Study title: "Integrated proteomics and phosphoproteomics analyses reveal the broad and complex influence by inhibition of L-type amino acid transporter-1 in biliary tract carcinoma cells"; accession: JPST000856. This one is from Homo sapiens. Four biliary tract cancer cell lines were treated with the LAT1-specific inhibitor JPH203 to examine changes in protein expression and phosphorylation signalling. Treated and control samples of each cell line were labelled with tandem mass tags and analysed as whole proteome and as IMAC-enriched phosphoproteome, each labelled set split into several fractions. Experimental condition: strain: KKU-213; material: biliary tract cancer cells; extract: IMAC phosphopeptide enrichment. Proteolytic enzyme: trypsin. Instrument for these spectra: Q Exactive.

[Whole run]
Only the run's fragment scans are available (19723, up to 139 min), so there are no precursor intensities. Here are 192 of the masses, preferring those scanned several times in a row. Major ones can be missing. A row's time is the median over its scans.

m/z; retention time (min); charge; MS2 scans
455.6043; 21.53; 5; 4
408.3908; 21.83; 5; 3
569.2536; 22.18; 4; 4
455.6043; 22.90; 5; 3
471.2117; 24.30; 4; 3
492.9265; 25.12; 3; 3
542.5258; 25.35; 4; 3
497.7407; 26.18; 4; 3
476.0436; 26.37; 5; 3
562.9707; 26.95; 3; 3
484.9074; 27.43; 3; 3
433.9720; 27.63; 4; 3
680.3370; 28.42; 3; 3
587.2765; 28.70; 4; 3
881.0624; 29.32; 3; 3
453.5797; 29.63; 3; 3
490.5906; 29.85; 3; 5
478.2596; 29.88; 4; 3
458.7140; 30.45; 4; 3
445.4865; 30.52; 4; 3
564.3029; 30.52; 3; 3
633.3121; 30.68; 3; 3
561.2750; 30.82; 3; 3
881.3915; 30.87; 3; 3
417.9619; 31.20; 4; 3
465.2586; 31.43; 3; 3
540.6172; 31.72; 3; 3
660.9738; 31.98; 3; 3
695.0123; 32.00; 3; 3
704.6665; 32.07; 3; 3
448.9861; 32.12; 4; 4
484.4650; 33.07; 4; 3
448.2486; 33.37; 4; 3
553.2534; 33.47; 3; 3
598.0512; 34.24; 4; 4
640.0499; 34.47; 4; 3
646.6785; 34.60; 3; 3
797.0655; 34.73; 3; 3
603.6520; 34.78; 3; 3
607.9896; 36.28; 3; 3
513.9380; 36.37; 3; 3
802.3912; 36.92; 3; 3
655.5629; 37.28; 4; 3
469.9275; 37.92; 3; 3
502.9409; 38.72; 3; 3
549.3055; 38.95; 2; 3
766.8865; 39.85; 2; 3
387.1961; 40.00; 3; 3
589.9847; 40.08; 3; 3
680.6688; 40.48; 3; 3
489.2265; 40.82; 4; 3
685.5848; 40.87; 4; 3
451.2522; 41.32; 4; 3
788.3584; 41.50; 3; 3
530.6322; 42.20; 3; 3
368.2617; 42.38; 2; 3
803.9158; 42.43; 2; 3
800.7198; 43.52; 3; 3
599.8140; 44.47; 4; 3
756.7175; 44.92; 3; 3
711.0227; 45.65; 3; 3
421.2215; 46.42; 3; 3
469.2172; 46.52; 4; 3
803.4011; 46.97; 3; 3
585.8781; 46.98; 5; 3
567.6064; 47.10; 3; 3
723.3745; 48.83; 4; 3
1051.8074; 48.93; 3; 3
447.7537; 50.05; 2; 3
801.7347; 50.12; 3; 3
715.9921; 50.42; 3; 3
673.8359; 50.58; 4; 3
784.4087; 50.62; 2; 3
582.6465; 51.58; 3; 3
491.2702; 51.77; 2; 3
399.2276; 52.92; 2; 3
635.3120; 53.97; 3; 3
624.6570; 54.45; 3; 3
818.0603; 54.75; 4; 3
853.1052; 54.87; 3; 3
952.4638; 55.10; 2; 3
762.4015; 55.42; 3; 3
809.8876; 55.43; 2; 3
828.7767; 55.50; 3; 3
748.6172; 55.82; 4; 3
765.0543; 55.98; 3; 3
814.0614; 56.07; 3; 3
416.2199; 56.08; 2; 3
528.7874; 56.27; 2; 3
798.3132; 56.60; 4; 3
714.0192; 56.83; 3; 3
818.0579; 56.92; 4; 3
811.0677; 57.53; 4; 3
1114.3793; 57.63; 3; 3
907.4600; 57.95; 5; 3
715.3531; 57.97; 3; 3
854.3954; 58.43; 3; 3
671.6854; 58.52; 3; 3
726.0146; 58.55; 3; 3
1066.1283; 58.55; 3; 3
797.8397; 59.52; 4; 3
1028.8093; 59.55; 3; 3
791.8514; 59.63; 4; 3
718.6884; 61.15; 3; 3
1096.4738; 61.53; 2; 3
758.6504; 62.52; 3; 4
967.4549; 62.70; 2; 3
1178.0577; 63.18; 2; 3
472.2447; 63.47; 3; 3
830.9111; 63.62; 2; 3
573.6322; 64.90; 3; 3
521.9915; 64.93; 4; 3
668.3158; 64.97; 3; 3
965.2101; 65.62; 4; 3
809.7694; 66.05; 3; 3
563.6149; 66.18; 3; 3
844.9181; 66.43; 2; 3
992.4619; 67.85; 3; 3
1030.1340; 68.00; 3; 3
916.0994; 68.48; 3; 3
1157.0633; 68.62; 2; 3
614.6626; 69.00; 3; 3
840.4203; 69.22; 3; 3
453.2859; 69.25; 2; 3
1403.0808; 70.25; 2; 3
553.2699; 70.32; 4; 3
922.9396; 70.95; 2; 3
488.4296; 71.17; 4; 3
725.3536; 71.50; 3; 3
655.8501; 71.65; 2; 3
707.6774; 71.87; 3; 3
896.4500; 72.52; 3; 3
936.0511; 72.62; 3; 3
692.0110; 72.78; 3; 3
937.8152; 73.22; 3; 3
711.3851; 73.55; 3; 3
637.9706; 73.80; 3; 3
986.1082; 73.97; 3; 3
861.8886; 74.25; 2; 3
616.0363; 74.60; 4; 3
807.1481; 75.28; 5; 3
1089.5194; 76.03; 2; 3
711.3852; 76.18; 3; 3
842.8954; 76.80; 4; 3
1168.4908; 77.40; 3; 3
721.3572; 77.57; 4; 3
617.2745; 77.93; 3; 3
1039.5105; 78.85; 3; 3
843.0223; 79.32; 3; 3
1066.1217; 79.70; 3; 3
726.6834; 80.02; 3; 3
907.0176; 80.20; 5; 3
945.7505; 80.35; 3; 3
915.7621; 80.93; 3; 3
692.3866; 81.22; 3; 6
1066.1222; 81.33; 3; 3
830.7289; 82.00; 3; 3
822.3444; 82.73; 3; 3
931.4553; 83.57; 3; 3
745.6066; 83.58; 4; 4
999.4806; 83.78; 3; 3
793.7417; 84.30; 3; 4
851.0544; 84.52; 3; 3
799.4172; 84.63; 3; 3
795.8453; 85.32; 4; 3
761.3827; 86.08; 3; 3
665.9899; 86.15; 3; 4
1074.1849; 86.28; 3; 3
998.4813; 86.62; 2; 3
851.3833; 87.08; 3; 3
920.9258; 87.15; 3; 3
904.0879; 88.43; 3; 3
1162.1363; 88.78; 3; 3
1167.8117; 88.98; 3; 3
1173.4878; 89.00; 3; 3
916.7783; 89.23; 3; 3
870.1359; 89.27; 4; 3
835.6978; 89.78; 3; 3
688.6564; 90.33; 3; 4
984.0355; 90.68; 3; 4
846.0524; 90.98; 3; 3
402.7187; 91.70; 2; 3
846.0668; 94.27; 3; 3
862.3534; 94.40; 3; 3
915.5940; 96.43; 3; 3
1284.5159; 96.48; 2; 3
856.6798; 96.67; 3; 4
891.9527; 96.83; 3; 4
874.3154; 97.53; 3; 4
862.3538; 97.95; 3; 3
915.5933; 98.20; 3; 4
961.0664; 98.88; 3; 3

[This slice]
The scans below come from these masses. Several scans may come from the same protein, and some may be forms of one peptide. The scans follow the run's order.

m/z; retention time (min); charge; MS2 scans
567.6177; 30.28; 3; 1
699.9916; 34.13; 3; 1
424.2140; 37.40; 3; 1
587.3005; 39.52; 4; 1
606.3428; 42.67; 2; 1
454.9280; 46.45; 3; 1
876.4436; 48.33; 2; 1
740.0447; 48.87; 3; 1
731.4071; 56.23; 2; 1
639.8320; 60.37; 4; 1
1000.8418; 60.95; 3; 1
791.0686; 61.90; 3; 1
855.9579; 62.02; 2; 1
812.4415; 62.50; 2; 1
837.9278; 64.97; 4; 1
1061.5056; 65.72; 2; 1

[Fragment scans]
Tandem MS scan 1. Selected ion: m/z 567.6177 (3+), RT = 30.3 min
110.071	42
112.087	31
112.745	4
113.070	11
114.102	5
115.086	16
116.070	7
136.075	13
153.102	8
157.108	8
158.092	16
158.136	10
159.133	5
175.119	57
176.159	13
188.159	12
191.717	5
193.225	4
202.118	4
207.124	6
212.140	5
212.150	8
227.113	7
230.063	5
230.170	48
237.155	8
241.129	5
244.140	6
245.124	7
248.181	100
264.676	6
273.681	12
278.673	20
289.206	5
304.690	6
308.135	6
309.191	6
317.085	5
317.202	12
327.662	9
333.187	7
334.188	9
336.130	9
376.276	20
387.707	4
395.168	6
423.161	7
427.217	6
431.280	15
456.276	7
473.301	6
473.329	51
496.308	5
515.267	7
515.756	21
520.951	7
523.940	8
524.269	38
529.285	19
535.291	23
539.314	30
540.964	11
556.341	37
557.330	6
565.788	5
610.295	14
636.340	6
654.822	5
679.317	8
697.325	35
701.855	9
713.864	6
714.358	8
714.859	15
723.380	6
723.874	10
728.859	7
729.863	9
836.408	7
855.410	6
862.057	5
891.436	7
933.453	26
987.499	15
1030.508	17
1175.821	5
Candidates, best first:
1) (+229.16)-SRT(+79.97)PPRSYNASR | confident
Annotated peaks:
112.087  R-17 immonium
136.075  Y immonium
157.108  y1-18
158.092  y1-17
175.119  y1
230.170  intact tag
237.155  b2^2+
244.140  y2-18
245.124  y2-17
278.673  b3-98^2+
289.206  a1
317.202  b1
327.662  b3^2+
333.187  y3
427.217  y7^2+
456.276  b2-17
473.301  b2
515.267  y9-18^2+
515.756  y9-17^2+
524.269  y9^2+
556.341  b3-98
565.788  y10-98^2+
610.295  y5
679.317  y6-18
697.325  y6
836.408  y7-17
933.453  y8-17
987.499  b6-17
1030.508  y9-17

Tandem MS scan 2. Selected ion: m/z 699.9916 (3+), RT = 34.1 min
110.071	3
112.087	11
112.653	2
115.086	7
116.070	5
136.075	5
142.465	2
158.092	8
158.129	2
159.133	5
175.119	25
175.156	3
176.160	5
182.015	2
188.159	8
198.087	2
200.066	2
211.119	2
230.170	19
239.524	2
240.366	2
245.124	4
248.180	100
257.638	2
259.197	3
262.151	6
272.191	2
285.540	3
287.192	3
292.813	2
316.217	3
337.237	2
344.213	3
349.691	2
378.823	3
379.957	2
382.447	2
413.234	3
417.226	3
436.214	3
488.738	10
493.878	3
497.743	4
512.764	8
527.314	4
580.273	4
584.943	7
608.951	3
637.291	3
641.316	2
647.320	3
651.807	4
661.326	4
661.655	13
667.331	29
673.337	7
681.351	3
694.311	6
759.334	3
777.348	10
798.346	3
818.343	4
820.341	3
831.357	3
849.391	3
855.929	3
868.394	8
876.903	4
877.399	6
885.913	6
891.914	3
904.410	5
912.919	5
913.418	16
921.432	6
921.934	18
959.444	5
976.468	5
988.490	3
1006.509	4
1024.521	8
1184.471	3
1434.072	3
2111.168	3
Candidates, best first: none found

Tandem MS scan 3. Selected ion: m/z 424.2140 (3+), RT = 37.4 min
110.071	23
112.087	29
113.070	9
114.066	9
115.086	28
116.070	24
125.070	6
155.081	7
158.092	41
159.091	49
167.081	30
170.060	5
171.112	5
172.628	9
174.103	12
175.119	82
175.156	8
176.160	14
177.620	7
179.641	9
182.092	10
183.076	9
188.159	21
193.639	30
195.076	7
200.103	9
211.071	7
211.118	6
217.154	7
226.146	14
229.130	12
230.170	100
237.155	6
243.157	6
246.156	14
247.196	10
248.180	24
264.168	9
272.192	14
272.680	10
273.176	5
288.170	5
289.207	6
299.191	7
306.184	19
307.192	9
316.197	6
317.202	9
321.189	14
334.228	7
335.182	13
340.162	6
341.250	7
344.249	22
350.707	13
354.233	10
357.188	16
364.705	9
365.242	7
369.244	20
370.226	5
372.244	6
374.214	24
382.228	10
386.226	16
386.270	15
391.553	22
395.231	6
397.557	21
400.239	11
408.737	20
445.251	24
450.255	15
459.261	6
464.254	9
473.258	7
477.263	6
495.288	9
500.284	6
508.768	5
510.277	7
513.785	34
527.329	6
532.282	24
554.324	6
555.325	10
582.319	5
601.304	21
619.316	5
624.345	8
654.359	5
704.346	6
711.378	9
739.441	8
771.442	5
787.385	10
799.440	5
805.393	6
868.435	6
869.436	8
Candidates, best first:
1) (+229.16)-RWS(+79.97)SAQAR | confident
Annotated peaks:
112.087  R-17 immonium
158.092  y1-17
159.091  W immonium
175.119  y1
193.639  b1^2+
229.130  y2-17
230.170  intact tag
246.156  y2
321.189  b3-98^2+
357.188  y3-17
364.705  b4-98^2+
374.214  y3
386.270  b1
391.553  precursor-98^3+
445.251  y4
464.254  b6-98^2+
532.282  y5
555.325  b2-17
601.304  y6-98
787.385  y7-98
799.440  b5-98

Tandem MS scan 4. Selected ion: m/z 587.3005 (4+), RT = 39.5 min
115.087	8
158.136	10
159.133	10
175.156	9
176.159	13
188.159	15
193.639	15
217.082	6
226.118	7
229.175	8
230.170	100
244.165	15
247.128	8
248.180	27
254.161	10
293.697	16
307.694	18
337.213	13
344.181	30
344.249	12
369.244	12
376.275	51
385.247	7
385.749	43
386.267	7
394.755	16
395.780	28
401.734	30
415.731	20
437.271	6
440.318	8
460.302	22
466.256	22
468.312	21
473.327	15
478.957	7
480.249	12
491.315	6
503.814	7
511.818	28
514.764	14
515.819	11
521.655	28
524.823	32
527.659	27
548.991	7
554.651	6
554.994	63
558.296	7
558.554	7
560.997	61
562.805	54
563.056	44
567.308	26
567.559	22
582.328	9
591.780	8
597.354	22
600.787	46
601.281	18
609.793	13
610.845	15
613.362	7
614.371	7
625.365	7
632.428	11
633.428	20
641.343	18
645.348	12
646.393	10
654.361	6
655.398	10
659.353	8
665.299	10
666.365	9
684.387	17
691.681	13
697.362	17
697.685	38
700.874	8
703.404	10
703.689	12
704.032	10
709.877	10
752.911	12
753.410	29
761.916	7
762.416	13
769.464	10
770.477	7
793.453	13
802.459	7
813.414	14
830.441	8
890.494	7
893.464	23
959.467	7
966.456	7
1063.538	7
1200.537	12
Candidates, best first:
1) (+229.16)-RVESEES(+79.97)GDEEGK(+229.16)K(+229.16) | confident
Annotated peaks:
193.639  b1^2+
230.170  intact tag
307.694  b3^2+
376.275  y1
386.267  b1
395.780  y3^2+
415.731  b5^2+
460.302  y4^2+
468.312  b2-17
480.249  b6^2+
514.764  b7-98^2+
515.819  y5-18^2+
524.823  y5^2+
562.805  precursor-98^4+
563.056  precursor-98^4+ 13C
597.354  b3-17
600.787  b9-98^2+
610.845  y7^2+
684.387  b4-17
709.877  y9-98^2+

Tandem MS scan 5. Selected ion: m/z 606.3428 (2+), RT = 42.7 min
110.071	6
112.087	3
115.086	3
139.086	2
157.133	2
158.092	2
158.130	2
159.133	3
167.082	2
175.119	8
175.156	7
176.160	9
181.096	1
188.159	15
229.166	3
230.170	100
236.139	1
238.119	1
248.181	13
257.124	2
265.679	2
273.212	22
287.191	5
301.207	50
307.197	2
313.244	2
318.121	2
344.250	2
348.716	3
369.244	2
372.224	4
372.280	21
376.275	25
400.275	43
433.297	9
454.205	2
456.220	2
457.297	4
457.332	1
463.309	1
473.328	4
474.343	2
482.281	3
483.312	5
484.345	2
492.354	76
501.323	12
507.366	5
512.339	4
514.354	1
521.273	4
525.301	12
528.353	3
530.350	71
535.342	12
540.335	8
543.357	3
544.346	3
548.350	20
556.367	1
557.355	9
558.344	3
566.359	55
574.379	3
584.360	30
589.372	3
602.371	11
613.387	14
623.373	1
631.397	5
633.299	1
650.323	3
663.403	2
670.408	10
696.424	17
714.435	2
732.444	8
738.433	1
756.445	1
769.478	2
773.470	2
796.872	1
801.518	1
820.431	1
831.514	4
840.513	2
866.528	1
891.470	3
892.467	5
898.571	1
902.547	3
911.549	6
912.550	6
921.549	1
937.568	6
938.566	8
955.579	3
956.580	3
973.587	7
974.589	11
Candidates, best first:
1) (+229.16)-AVTT(+79.97)PGK(+229.16) | confident
Annotated peaks:
230.170  intact tag
273.212  a1
301.207  b1
307.197  y4-98^2+
372.280  a2
376.275  y1
400.275  b2
433.297  y2
473.328  a3
483.312  b3-18
501.323  b3
512.339  y3-18
530.350  y3
557.355  precursor-98^2+
584.360  b4-98
613.387  y4-98
714.435  y5-98
738.433  b6-98

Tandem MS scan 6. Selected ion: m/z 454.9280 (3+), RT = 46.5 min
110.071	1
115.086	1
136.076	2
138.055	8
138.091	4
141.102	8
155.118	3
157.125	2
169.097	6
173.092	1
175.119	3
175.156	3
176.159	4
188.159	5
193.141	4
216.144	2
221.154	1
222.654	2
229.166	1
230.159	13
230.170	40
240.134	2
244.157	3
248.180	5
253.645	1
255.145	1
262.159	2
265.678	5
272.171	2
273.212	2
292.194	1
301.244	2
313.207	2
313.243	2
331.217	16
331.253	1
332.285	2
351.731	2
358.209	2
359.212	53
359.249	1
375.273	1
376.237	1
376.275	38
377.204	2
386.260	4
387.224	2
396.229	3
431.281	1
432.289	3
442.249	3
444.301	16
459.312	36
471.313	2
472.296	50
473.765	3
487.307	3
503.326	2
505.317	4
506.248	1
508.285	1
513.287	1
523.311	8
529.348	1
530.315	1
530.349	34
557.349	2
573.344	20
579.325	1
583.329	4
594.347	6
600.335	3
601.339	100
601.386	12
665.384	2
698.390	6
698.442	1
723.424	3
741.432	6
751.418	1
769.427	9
Candidates, best first:
1) (+229.16)-EIEPAAM(+15.99)K(+229.16) | confident
Annotated peaks:
141.102  PA-28 internal
169.097  PA internal
230.159  y2-64^2+
230.170  intact tag
240.134  PAA internal
253.645  y2-17^2+
262.159  y2^2+
331.217  a1
359.212  b1
359.249  y1-17
376.275  y1
444.301  a2
459.312  y2-64
472.296  b2
523.311  y2
530.349  y3-64
573.344  a3
583.329  b3-18
594.347  y3
601.339  b3
601.386  y4-64
665.384  y4
698.390  b4
698.442  y5-64
741.432  a5
751.418  b5-18
769.427  b5

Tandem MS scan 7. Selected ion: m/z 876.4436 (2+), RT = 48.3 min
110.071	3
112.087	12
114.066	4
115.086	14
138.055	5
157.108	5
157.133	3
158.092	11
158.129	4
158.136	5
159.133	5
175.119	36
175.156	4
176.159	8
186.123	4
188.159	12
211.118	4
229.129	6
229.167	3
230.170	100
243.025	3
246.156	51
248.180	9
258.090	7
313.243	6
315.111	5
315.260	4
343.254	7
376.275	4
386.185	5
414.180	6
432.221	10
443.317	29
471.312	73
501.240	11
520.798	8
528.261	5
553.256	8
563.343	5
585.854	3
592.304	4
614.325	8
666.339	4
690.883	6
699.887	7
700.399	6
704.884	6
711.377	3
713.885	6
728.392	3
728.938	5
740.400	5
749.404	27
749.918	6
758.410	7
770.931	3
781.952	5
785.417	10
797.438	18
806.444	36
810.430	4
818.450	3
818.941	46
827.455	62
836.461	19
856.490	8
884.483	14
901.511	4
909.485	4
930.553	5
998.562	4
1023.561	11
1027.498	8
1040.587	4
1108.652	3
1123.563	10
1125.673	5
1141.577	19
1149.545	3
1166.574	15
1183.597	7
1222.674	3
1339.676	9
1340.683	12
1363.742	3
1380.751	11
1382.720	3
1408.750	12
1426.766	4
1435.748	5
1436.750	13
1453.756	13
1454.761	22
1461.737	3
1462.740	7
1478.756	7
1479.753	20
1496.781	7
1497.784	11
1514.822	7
Candidates, best first:
1) (+42.01)-AK(+229.16)PC(+57.02)GVRLS(+79.97)GEAR | confident
Annotated peaks:
112.087  R-17 immonium
157.108  y1-18
158.092  y1-17
175.119  y1
229.129  y2-17
230.170  intact tag
246.156  y2
315.111  PC(+57.02)G internal
414.180  PC(+57.02)GV internal
432.221  y4
443.317  a2
471.312  b2
501.240  y5-98
520.798  b7^2+
592.304  y11-98^2+
614.325  y6-98
700.399  a4
704.884  b11-98^2+
728.392  b4
740.400  b12-98^2+
770.931  y12-98^2+
785.417  b5
827.455  precursor-98^2+
856.490  a6
884.483  b6
1023.561  b7-17
1040.587  b7
1183.597  y11-98
1408.750  b11-98

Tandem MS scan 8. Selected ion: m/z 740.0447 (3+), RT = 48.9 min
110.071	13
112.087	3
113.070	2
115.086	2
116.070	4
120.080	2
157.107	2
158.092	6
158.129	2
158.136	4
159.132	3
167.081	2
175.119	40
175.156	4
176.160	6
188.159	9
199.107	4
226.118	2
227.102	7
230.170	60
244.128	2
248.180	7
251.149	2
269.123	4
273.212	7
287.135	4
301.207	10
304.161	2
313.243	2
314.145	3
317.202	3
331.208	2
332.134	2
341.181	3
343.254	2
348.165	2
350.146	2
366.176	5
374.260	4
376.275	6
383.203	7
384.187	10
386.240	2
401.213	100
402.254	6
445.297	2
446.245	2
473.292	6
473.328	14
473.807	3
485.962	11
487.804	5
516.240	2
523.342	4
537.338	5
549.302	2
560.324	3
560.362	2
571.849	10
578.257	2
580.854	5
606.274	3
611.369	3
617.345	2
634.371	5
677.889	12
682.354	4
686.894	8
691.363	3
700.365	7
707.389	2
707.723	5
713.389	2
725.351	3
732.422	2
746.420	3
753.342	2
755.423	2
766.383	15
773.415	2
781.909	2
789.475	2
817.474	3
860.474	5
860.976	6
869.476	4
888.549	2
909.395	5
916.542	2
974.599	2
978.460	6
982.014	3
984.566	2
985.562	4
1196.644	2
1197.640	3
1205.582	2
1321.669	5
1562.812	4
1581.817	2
Candidates, best first:
1) (+229.16)-ATASGK(+229.16)VS(+79.97)PDHLDPER | confident
Annotated peaks:
110.071  H immonium
112.087  R-17 immonium
157.107  y1-18
158.092  y1-17
175.119  y1
199.107  PE-28 internal
227.102  PE internal
230.170  intact tag
251.149  HL internal
273.212  a1
287.135  y2-17
301.207  b1
304.161  y2
350.146  PDH internal
366.176  DHL internal
374.260  a2
383.203  y3-18
384.187  y3-17
401.213  y3
402.254  b2
445.297  a3
473.292  b3
487.804  b6^2+
516.240  y4
537.338  b7^2+
560.324  b4
571.849  b8-98^2+
578.257  PDHLD internal
617.345  b5
677.889  b10-98^2+
707.389  precursor-98^3+
746.420  b11-98^2+
766.383  y6
860.474  b13-98^2+
860.976  b13-98^2+ 13C
974.599  b6
978.460  y8

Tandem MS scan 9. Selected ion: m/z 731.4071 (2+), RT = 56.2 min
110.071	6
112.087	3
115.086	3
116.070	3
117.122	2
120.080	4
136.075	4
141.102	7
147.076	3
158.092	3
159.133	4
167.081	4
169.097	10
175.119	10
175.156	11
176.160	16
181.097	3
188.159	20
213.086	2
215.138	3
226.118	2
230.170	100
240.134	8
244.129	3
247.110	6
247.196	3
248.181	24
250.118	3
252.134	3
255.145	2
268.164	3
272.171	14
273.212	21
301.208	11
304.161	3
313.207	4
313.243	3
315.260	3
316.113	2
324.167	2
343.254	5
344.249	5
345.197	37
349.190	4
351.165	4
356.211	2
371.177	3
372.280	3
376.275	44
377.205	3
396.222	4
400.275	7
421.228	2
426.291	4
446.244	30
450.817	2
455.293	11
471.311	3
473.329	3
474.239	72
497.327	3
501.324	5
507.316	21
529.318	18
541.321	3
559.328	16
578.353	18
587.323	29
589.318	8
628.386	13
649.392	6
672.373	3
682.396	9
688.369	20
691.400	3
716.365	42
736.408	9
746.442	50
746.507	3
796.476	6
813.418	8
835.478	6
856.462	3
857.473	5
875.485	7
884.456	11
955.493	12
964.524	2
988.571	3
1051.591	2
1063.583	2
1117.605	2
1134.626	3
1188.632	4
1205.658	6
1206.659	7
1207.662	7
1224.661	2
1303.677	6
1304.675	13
Candidates, best first:
1) (+229.16)-DEIEPAAMK(+229.16) | confident
Annotated peaks:
141.102  PA-28 internal
169.097  PA internal
230.170  intact tag
240.134  PAA internal
345.197  b1
371.177  PAAM internal
376.275  y1
446.244  a2
474.239  b2
507.316  y2
559.328  a3
578.353  y3
587.323  b3
649.392  y4
688.369  a4
716.365  b4
746.442  y5
813.418  b5
856.462  a6
857.473  y6-18
875.485  y6
884.456  b6
955.493  b7
988.571  y7
1117.605  y8

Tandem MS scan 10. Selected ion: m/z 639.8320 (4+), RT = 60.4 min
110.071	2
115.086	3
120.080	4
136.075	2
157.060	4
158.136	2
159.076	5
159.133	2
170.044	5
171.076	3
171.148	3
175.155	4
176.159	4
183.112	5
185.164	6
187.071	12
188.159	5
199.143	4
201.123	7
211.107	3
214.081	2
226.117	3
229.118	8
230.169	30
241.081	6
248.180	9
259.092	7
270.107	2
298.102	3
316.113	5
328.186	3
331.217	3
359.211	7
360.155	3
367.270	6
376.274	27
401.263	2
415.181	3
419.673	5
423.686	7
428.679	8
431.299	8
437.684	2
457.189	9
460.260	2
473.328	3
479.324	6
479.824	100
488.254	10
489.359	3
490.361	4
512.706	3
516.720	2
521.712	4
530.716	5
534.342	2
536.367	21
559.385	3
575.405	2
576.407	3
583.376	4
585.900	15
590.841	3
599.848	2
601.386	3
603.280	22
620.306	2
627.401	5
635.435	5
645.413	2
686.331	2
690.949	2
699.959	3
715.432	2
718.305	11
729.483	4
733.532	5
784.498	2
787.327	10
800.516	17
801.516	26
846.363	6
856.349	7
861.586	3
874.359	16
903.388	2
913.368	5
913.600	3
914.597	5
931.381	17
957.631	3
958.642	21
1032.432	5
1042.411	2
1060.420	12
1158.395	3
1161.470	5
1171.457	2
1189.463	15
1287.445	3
Candidates, best first:
1) (+229.16)-EEDDS(+79.97)SGEEVVIPQK(+229.16)K(+229.16) | leaning
2) (+229.16)-EEDDSS(+79.97)GEEVVIPQK(+229.16)K(+229.16) | doubtful
Annotated peaks for the first candidate:
159.076  GE-28 internal
171.148  VV-28 internal
187.071  GE internal
199.143  VV internal
201.123  EV-28 internal
211.107  EV-18 internal
226.117  PQ internal
229.118  EV internal
230.169  intact tag
241.081  EE-18 internal
259.092  EE internal
298.102  GEE-18 internal
316.113  GEE internal
328.186  EVV internal
331.217  a1
359.211  b1
367.270  y2^2+
376.274  y1
415.181  GEEV internal
431.299  y3^2+
460.260  a2
479.824  y4^2+
488.254  b2
536.367  y5^2+
583.376  PQK(+229.16) internal
585.900  y6^2+
603.280  b3
635.435  y7^2+
690.949  y8-18^2+
699.959  y8^2+
718.305  b4
733.532  y2
787.327  b5-98
861.586  y3
874.359  b6-98
931.381  b7-98
958.642  y4
1060.420  b8-98
1158.395  b8
1189.463  b9-98
1287.445  b9

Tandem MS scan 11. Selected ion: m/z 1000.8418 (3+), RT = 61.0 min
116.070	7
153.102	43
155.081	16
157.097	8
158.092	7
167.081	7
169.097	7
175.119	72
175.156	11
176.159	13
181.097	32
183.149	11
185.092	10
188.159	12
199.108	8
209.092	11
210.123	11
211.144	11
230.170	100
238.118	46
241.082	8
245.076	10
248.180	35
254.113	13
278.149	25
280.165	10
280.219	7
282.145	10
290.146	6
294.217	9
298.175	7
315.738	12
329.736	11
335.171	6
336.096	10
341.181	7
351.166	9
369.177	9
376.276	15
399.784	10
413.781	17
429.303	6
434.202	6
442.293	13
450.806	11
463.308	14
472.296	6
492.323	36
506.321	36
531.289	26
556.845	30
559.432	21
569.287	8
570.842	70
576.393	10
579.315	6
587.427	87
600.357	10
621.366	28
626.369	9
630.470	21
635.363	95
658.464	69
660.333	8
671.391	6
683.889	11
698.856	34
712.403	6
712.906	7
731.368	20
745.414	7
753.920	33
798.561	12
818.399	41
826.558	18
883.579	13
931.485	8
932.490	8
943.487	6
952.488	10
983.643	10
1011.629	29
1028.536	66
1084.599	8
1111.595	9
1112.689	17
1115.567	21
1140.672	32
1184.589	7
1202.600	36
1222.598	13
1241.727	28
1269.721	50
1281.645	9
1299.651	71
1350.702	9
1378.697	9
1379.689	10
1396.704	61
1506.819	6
Candidates, best first:
1) (+229.16)-K(+229.16)APAGQEEPGT(+79.97)PPSSPLSAEQLDR | confident
Annotated peaks:
155.081  PG internal
157.097  PS-28 internal
158.092  y1-17
167.081  PS-18 internal
169.097  AP internal
175.119  y1
183.149  PL-28 internal
185.092  PS internal
211.144  PL internal
230.170  intact tag
280.165  SPL-18 internal
282.145  PPS internal
290.146  y2
294.217  b1^2+
298.175  SPL internal
329.736  b2^2+
336.096  PGT(+79.97) internal
369.177  PPSS internal
413.781  b4^2+
442.293  b5^2+
506.321  b6^2+
531.289  y4
559.432  a1
570.842  b7^2+
579.315  PPSSPL internal
587.427  b1
630.470  a2
635.363  b8^2+
658.464  b2
660.333  y5
683.889  b9^2+
698.856  y13^2+
712.403  b10^2+
712.906  b10^2+ 13C
731.368  y6
753.920  b11-98^2+
798.561  a4
818.399  y7
826.558  b4
883.579  b5
931.485  y8
932.490  y8 13C
983.643  a6
1011.629  b6
1028.536  y9
1112.689  a7
1115.567  y10
1140.672  b7
1184.589  y11-18
1202.600  y11
1241.727  a8
1269.721  b8
1281.645  y12-18
1299.651  y12
1378.697  y13-18
1379.689  y13-17
1396.704  y13
1506.819  b11-98

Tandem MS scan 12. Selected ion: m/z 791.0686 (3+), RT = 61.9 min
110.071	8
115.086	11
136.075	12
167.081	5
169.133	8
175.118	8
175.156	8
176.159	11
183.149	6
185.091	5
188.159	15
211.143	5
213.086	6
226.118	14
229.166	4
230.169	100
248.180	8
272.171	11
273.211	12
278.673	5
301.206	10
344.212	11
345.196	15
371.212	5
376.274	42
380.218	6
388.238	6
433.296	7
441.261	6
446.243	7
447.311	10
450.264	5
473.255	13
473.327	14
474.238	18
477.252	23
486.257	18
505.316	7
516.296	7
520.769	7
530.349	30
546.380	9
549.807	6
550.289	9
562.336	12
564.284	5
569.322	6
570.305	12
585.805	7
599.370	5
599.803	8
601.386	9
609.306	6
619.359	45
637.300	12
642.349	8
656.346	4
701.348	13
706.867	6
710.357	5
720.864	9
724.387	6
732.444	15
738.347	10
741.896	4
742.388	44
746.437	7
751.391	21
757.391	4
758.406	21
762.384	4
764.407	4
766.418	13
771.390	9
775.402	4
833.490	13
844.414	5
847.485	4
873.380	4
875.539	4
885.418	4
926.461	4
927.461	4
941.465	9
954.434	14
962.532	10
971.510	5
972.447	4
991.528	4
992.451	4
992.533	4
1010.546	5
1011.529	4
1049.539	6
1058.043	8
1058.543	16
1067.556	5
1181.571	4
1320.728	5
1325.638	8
Candidates, best first:
1) (+229.16)-ASQS(+79.97)RPN(+0.98)SSALETLGGEK(+229.16) | fairly confident
Annotated peaks:
230.169  intact tag
273.211  a1
301.206  b1
371.212  b5-98^2+
376.274  y1
388.238  b2
473.255  y7-17^2+
477.252  b7-98^2+
505.316  y2
516.296  b3
520.769  b8-98^2+
562.336  y3
564.284  b9-98^2+
599.803  b10-98^2+
619.359  y4
656.346  b11-98^2+
720.864  b12-98^2+
732.444  y5
758.406  precursor-98^3+
771.390  b13-98^2+
833.490  y6
962.532  y7

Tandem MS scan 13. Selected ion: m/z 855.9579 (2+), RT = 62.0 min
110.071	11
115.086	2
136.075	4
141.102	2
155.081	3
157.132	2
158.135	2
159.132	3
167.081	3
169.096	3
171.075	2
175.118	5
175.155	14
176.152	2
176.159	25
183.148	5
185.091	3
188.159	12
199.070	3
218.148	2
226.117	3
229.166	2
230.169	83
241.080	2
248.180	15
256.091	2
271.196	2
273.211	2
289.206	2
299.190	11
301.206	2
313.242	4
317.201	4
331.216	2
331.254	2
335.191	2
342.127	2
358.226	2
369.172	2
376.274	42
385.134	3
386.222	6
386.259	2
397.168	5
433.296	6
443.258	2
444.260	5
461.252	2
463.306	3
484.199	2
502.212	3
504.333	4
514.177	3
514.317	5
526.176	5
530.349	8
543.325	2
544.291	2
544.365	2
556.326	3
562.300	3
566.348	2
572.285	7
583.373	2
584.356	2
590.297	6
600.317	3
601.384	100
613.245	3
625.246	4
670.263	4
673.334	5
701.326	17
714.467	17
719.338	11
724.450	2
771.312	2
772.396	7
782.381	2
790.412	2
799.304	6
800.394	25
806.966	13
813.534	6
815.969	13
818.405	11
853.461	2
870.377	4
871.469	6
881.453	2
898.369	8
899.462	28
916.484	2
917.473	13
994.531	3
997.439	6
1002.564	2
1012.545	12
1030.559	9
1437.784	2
Candidates, best first:
1) (+229.16)-S(+79.97)SGEEVVIPQK(+229.16) | tentative
2) (+229.16)-SS(+79.97)GEEVVIPQK(+229.16) | tentative
Annotated peaks for the first candidate:
226.117  PQ internal
230.169  intact tag
369.172  a1
376.274  y1
386.222  b2-98
397.168  b1
484.199  b2
504.333  y2
572.285  b4-98
583.373  y3-18
584.356  y3-17
601.384  y3
670.263  b4
701.326  b5-98
714.467  y4
771.312  a5
799.304  b5
800.394  b6-98
806.966  precursor-98^2+
813.534  y5
870.377  a6
898.369  b6
899.462  b7-98
997.439  b7
1012.545  b8-98

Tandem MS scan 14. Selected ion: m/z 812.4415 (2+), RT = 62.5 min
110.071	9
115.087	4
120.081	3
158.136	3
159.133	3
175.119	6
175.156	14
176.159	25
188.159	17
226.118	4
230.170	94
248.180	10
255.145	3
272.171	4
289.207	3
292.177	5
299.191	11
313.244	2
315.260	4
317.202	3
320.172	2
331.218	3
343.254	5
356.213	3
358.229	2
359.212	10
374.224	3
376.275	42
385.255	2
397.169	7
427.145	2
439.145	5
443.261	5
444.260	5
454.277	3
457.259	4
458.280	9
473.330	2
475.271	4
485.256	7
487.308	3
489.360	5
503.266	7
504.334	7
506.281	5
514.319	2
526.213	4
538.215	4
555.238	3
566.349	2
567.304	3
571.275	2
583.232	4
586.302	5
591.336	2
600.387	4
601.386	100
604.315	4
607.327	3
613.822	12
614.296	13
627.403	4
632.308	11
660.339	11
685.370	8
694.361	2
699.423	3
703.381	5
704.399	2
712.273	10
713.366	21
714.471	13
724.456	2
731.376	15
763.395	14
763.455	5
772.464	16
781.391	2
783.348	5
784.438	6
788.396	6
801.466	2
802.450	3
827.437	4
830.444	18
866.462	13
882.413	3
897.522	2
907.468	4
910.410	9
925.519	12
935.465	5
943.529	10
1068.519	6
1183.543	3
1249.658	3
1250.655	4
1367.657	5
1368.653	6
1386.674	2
Candidates, best first:
1) (+229.16)-S(+79.97)GEEVVIPQK(+229.16) | confident
Annotated peaks:
230.170  intact tag
356.213  b2-98
376.275  y1
397.169  b1
485.256  b3-98
487.308  y2-17
504.334  y2
555.238  a3
583.232  b3
601.386  y3
614.296  b4-98
712.273  b4
713.366  b5-98
714.471  y4
763.455  precursor-98^2+
882.413  a6
910.410  b6
925.519  b7-98

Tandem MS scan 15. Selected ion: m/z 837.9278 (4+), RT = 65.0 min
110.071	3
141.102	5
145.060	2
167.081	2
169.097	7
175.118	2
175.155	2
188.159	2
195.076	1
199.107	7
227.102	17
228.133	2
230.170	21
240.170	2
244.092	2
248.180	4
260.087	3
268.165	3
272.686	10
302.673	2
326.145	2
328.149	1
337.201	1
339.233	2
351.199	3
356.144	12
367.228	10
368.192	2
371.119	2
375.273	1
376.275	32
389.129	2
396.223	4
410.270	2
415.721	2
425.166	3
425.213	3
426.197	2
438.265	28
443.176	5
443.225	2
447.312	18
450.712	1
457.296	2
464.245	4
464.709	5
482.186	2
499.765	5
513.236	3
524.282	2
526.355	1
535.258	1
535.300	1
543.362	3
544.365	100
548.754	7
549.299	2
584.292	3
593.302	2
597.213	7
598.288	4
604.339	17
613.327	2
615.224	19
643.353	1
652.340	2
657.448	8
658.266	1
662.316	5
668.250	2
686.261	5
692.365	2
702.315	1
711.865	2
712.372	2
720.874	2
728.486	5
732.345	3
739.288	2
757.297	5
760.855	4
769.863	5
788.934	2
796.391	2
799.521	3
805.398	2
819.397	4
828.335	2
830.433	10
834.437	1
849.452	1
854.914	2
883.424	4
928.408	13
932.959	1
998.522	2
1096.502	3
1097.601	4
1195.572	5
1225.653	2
Candidates, best first:
1) (+229.16)-HAPS(+79.97)PEPAVQGTGVAGVPEESGDAAAIPAK(+229.16) | confident
Annotated peaks:
110.071  H immonium
141.102  AP-28 internal
145.060  SG internal
169.097  AP internal
199.107  PE-28 internal
227.102  PE internal
228.133  VQ internal
230.170  intact tag
244.092  GDA internal
260.087  SGD internal
268.165  b3^2+
272.686  y3^2+
302.673  b4-98^2+
339.233  a1
351.199  b5-98^2+
356.144  PEE internal
367.228  b1
376.275  y1
389.129  ESGD internal
396.223  PAVQ internal
410.270  a2
415.721  b6-98^2+
438.265  b2
443.176  PEES internal
447.312  y2
464.245  b7-98^2+
464.709  b6^2+
499.765  b8-98^2+
513.236  b7^2+
526.355  y3-18
544.365  y3
548.754  b8^2+
549.299  b9-98^2+
598.288  b9^2+
604.339  b4-98
613.327  b10-98^2+
615.224  PEESGD internal
657.448  y4
662.316  b10^2+
692.365  b12-98^2+
702.315  b4
720.874  b13-98^2+
728.486  y5
732.345  b12-18^2+
760.855  b13-18^2+
769.863  b13^2+
799.521  y6
819.397  b14^2+
830.433  b6-98
834.437  b16-98^2+
854.914  b15^2+
883.424  b16^2+
928.408  b6
932.959  b17^2+
998.522  b8-98
1096.502  b8
1097.601  b9-98
1195.572  b9
1225.653  b10-98

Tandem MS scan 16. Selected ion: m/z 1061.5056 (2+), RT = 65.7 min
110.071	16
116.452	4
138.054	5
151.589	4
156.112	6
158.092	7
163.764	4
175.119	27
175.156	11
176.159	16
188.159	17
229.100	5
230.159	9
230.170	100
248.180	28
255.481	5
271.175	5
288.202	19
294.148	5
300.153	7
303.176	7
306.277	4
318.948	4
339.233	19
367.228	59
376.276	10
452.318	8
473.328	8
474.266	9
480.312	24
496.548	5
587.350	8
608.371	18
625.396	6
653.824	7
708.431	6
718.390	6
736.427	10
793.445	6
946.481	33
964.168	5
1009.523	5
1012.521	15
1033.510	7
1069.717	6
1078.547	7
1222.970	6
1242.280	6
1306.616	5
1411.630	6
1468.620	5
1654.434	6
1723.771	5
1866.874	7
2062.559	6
Candidates, best first:
1) (+229.16)-HLQQGSES(+79.97)PMMIGELR | fairly confident
2) (+229.16)-HLQQGS(+79.97)ESPMMIGELR | doubtful
Annotated peaks for the first candidate:
110.071  H immonium
158.092  y1-17
175.119  y1
229.100  PM internal
230.170  intact tag
271.175  y2-17
288.202  y2
300.153  IGE internal
339.233  a1
367.228  b1
452.318  a2
474.266  y4
480.312  b2
587.350  y5
608.371  b3
653.824  b10-98^2+
708.431  a4
718.390  y6
736.427  b4
793.445  b5
946.481  y8
1009.523  b7
1012.521  precursor-98^2+
1078.547  b8-98

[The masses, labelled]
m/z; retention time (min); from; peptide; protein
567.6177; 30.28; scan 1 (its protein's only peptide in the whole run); (+229.16)-SRT(+79.97)PPRSYNASR; SREK1 (rests on one peptide)
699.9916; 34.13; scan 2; not assigned; -
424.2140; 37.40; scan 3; (+229.16)-RWS(+79.97)SAQAR; USP24
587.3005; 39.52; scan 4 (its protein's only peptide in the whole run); (+229.16)-RVESEES(+79.97)GDEEGK(+229.16)K(+229.16); PPP1R7 (rests on one peptide)
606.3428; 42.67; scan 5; (+229.16)-AVTT(+79.97)PGK(+229.16); NCL
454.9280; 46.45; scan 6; (+229.16)-EIEPAAM(+15.99)K(+229.16); NCL
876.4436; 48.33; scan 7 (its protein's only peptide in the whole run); (+42.01)-AK(+229.16)PC(+57.02)GVRLS(+79.97)GEAR; PSME2 (rests on one peptide)
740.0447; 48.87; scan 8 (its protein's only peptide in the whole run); (+229.16)-ATASGK(+229.16)VS(+79.97)PDHLDPER; ZFYVE26 (rests on one peptide)
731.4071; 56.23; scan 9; (+229.16)-DEIEPAAMK(+229.16); NCL
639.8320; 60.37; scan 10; (+229.16)-EEDDS(+79.97)SGEEVVIPQK(+229.16)K(+229.16) (site uncertain); NCL
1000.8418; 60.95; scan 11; (+229.16)-K(+229.16)APAGQEEPGT(+79.97)PPSSPLSAEQLDR; UNG
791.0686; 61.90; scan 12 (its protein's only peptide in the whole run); (+229.16)-ASQS(+79.97)RPN(+0.98)SSALETLGGEK(+229.16); STK10 (rests on one peptide)
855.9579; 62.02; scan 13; (+229.16)-S(+79.97)SGEEVVIPQK(+229.16) (site uncertain); NCL
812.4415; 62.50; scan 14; (+229.16)-S(+79.97)GEEVVIPQK(+229.16); NCL
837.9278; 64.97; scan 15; (+229.16)-HAPS(+79.97)PEPAVQGTGVAGVPEESGDAAAIPAK(+229.16); UNG
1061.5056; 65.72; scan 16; (+229.16)-HLQQGSES(+79.97)PMMIGELR (site uncertain); USP24

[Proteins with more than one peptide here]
- Scans 3 and 16: 2 peptides of Ubiquitin carboxyl-terminal hydrolase 24 (USP24, Q9UPU5). These scans cover residues 2328-2335 and 2597-2612 of its 2620 residues.
- Scans 5, 6, 9, 10, 13 and 14: 6 peptides of Nucleolin (NCL, P19338). These scans cover residues 37-52, 103-109 and 168-176 of its 710 residues.
- Scans 11 and 15: 2 peptides of Uracil-DNA glycosylase (UNG, P13051). These scans cover residues 20-73 of its 313 residues.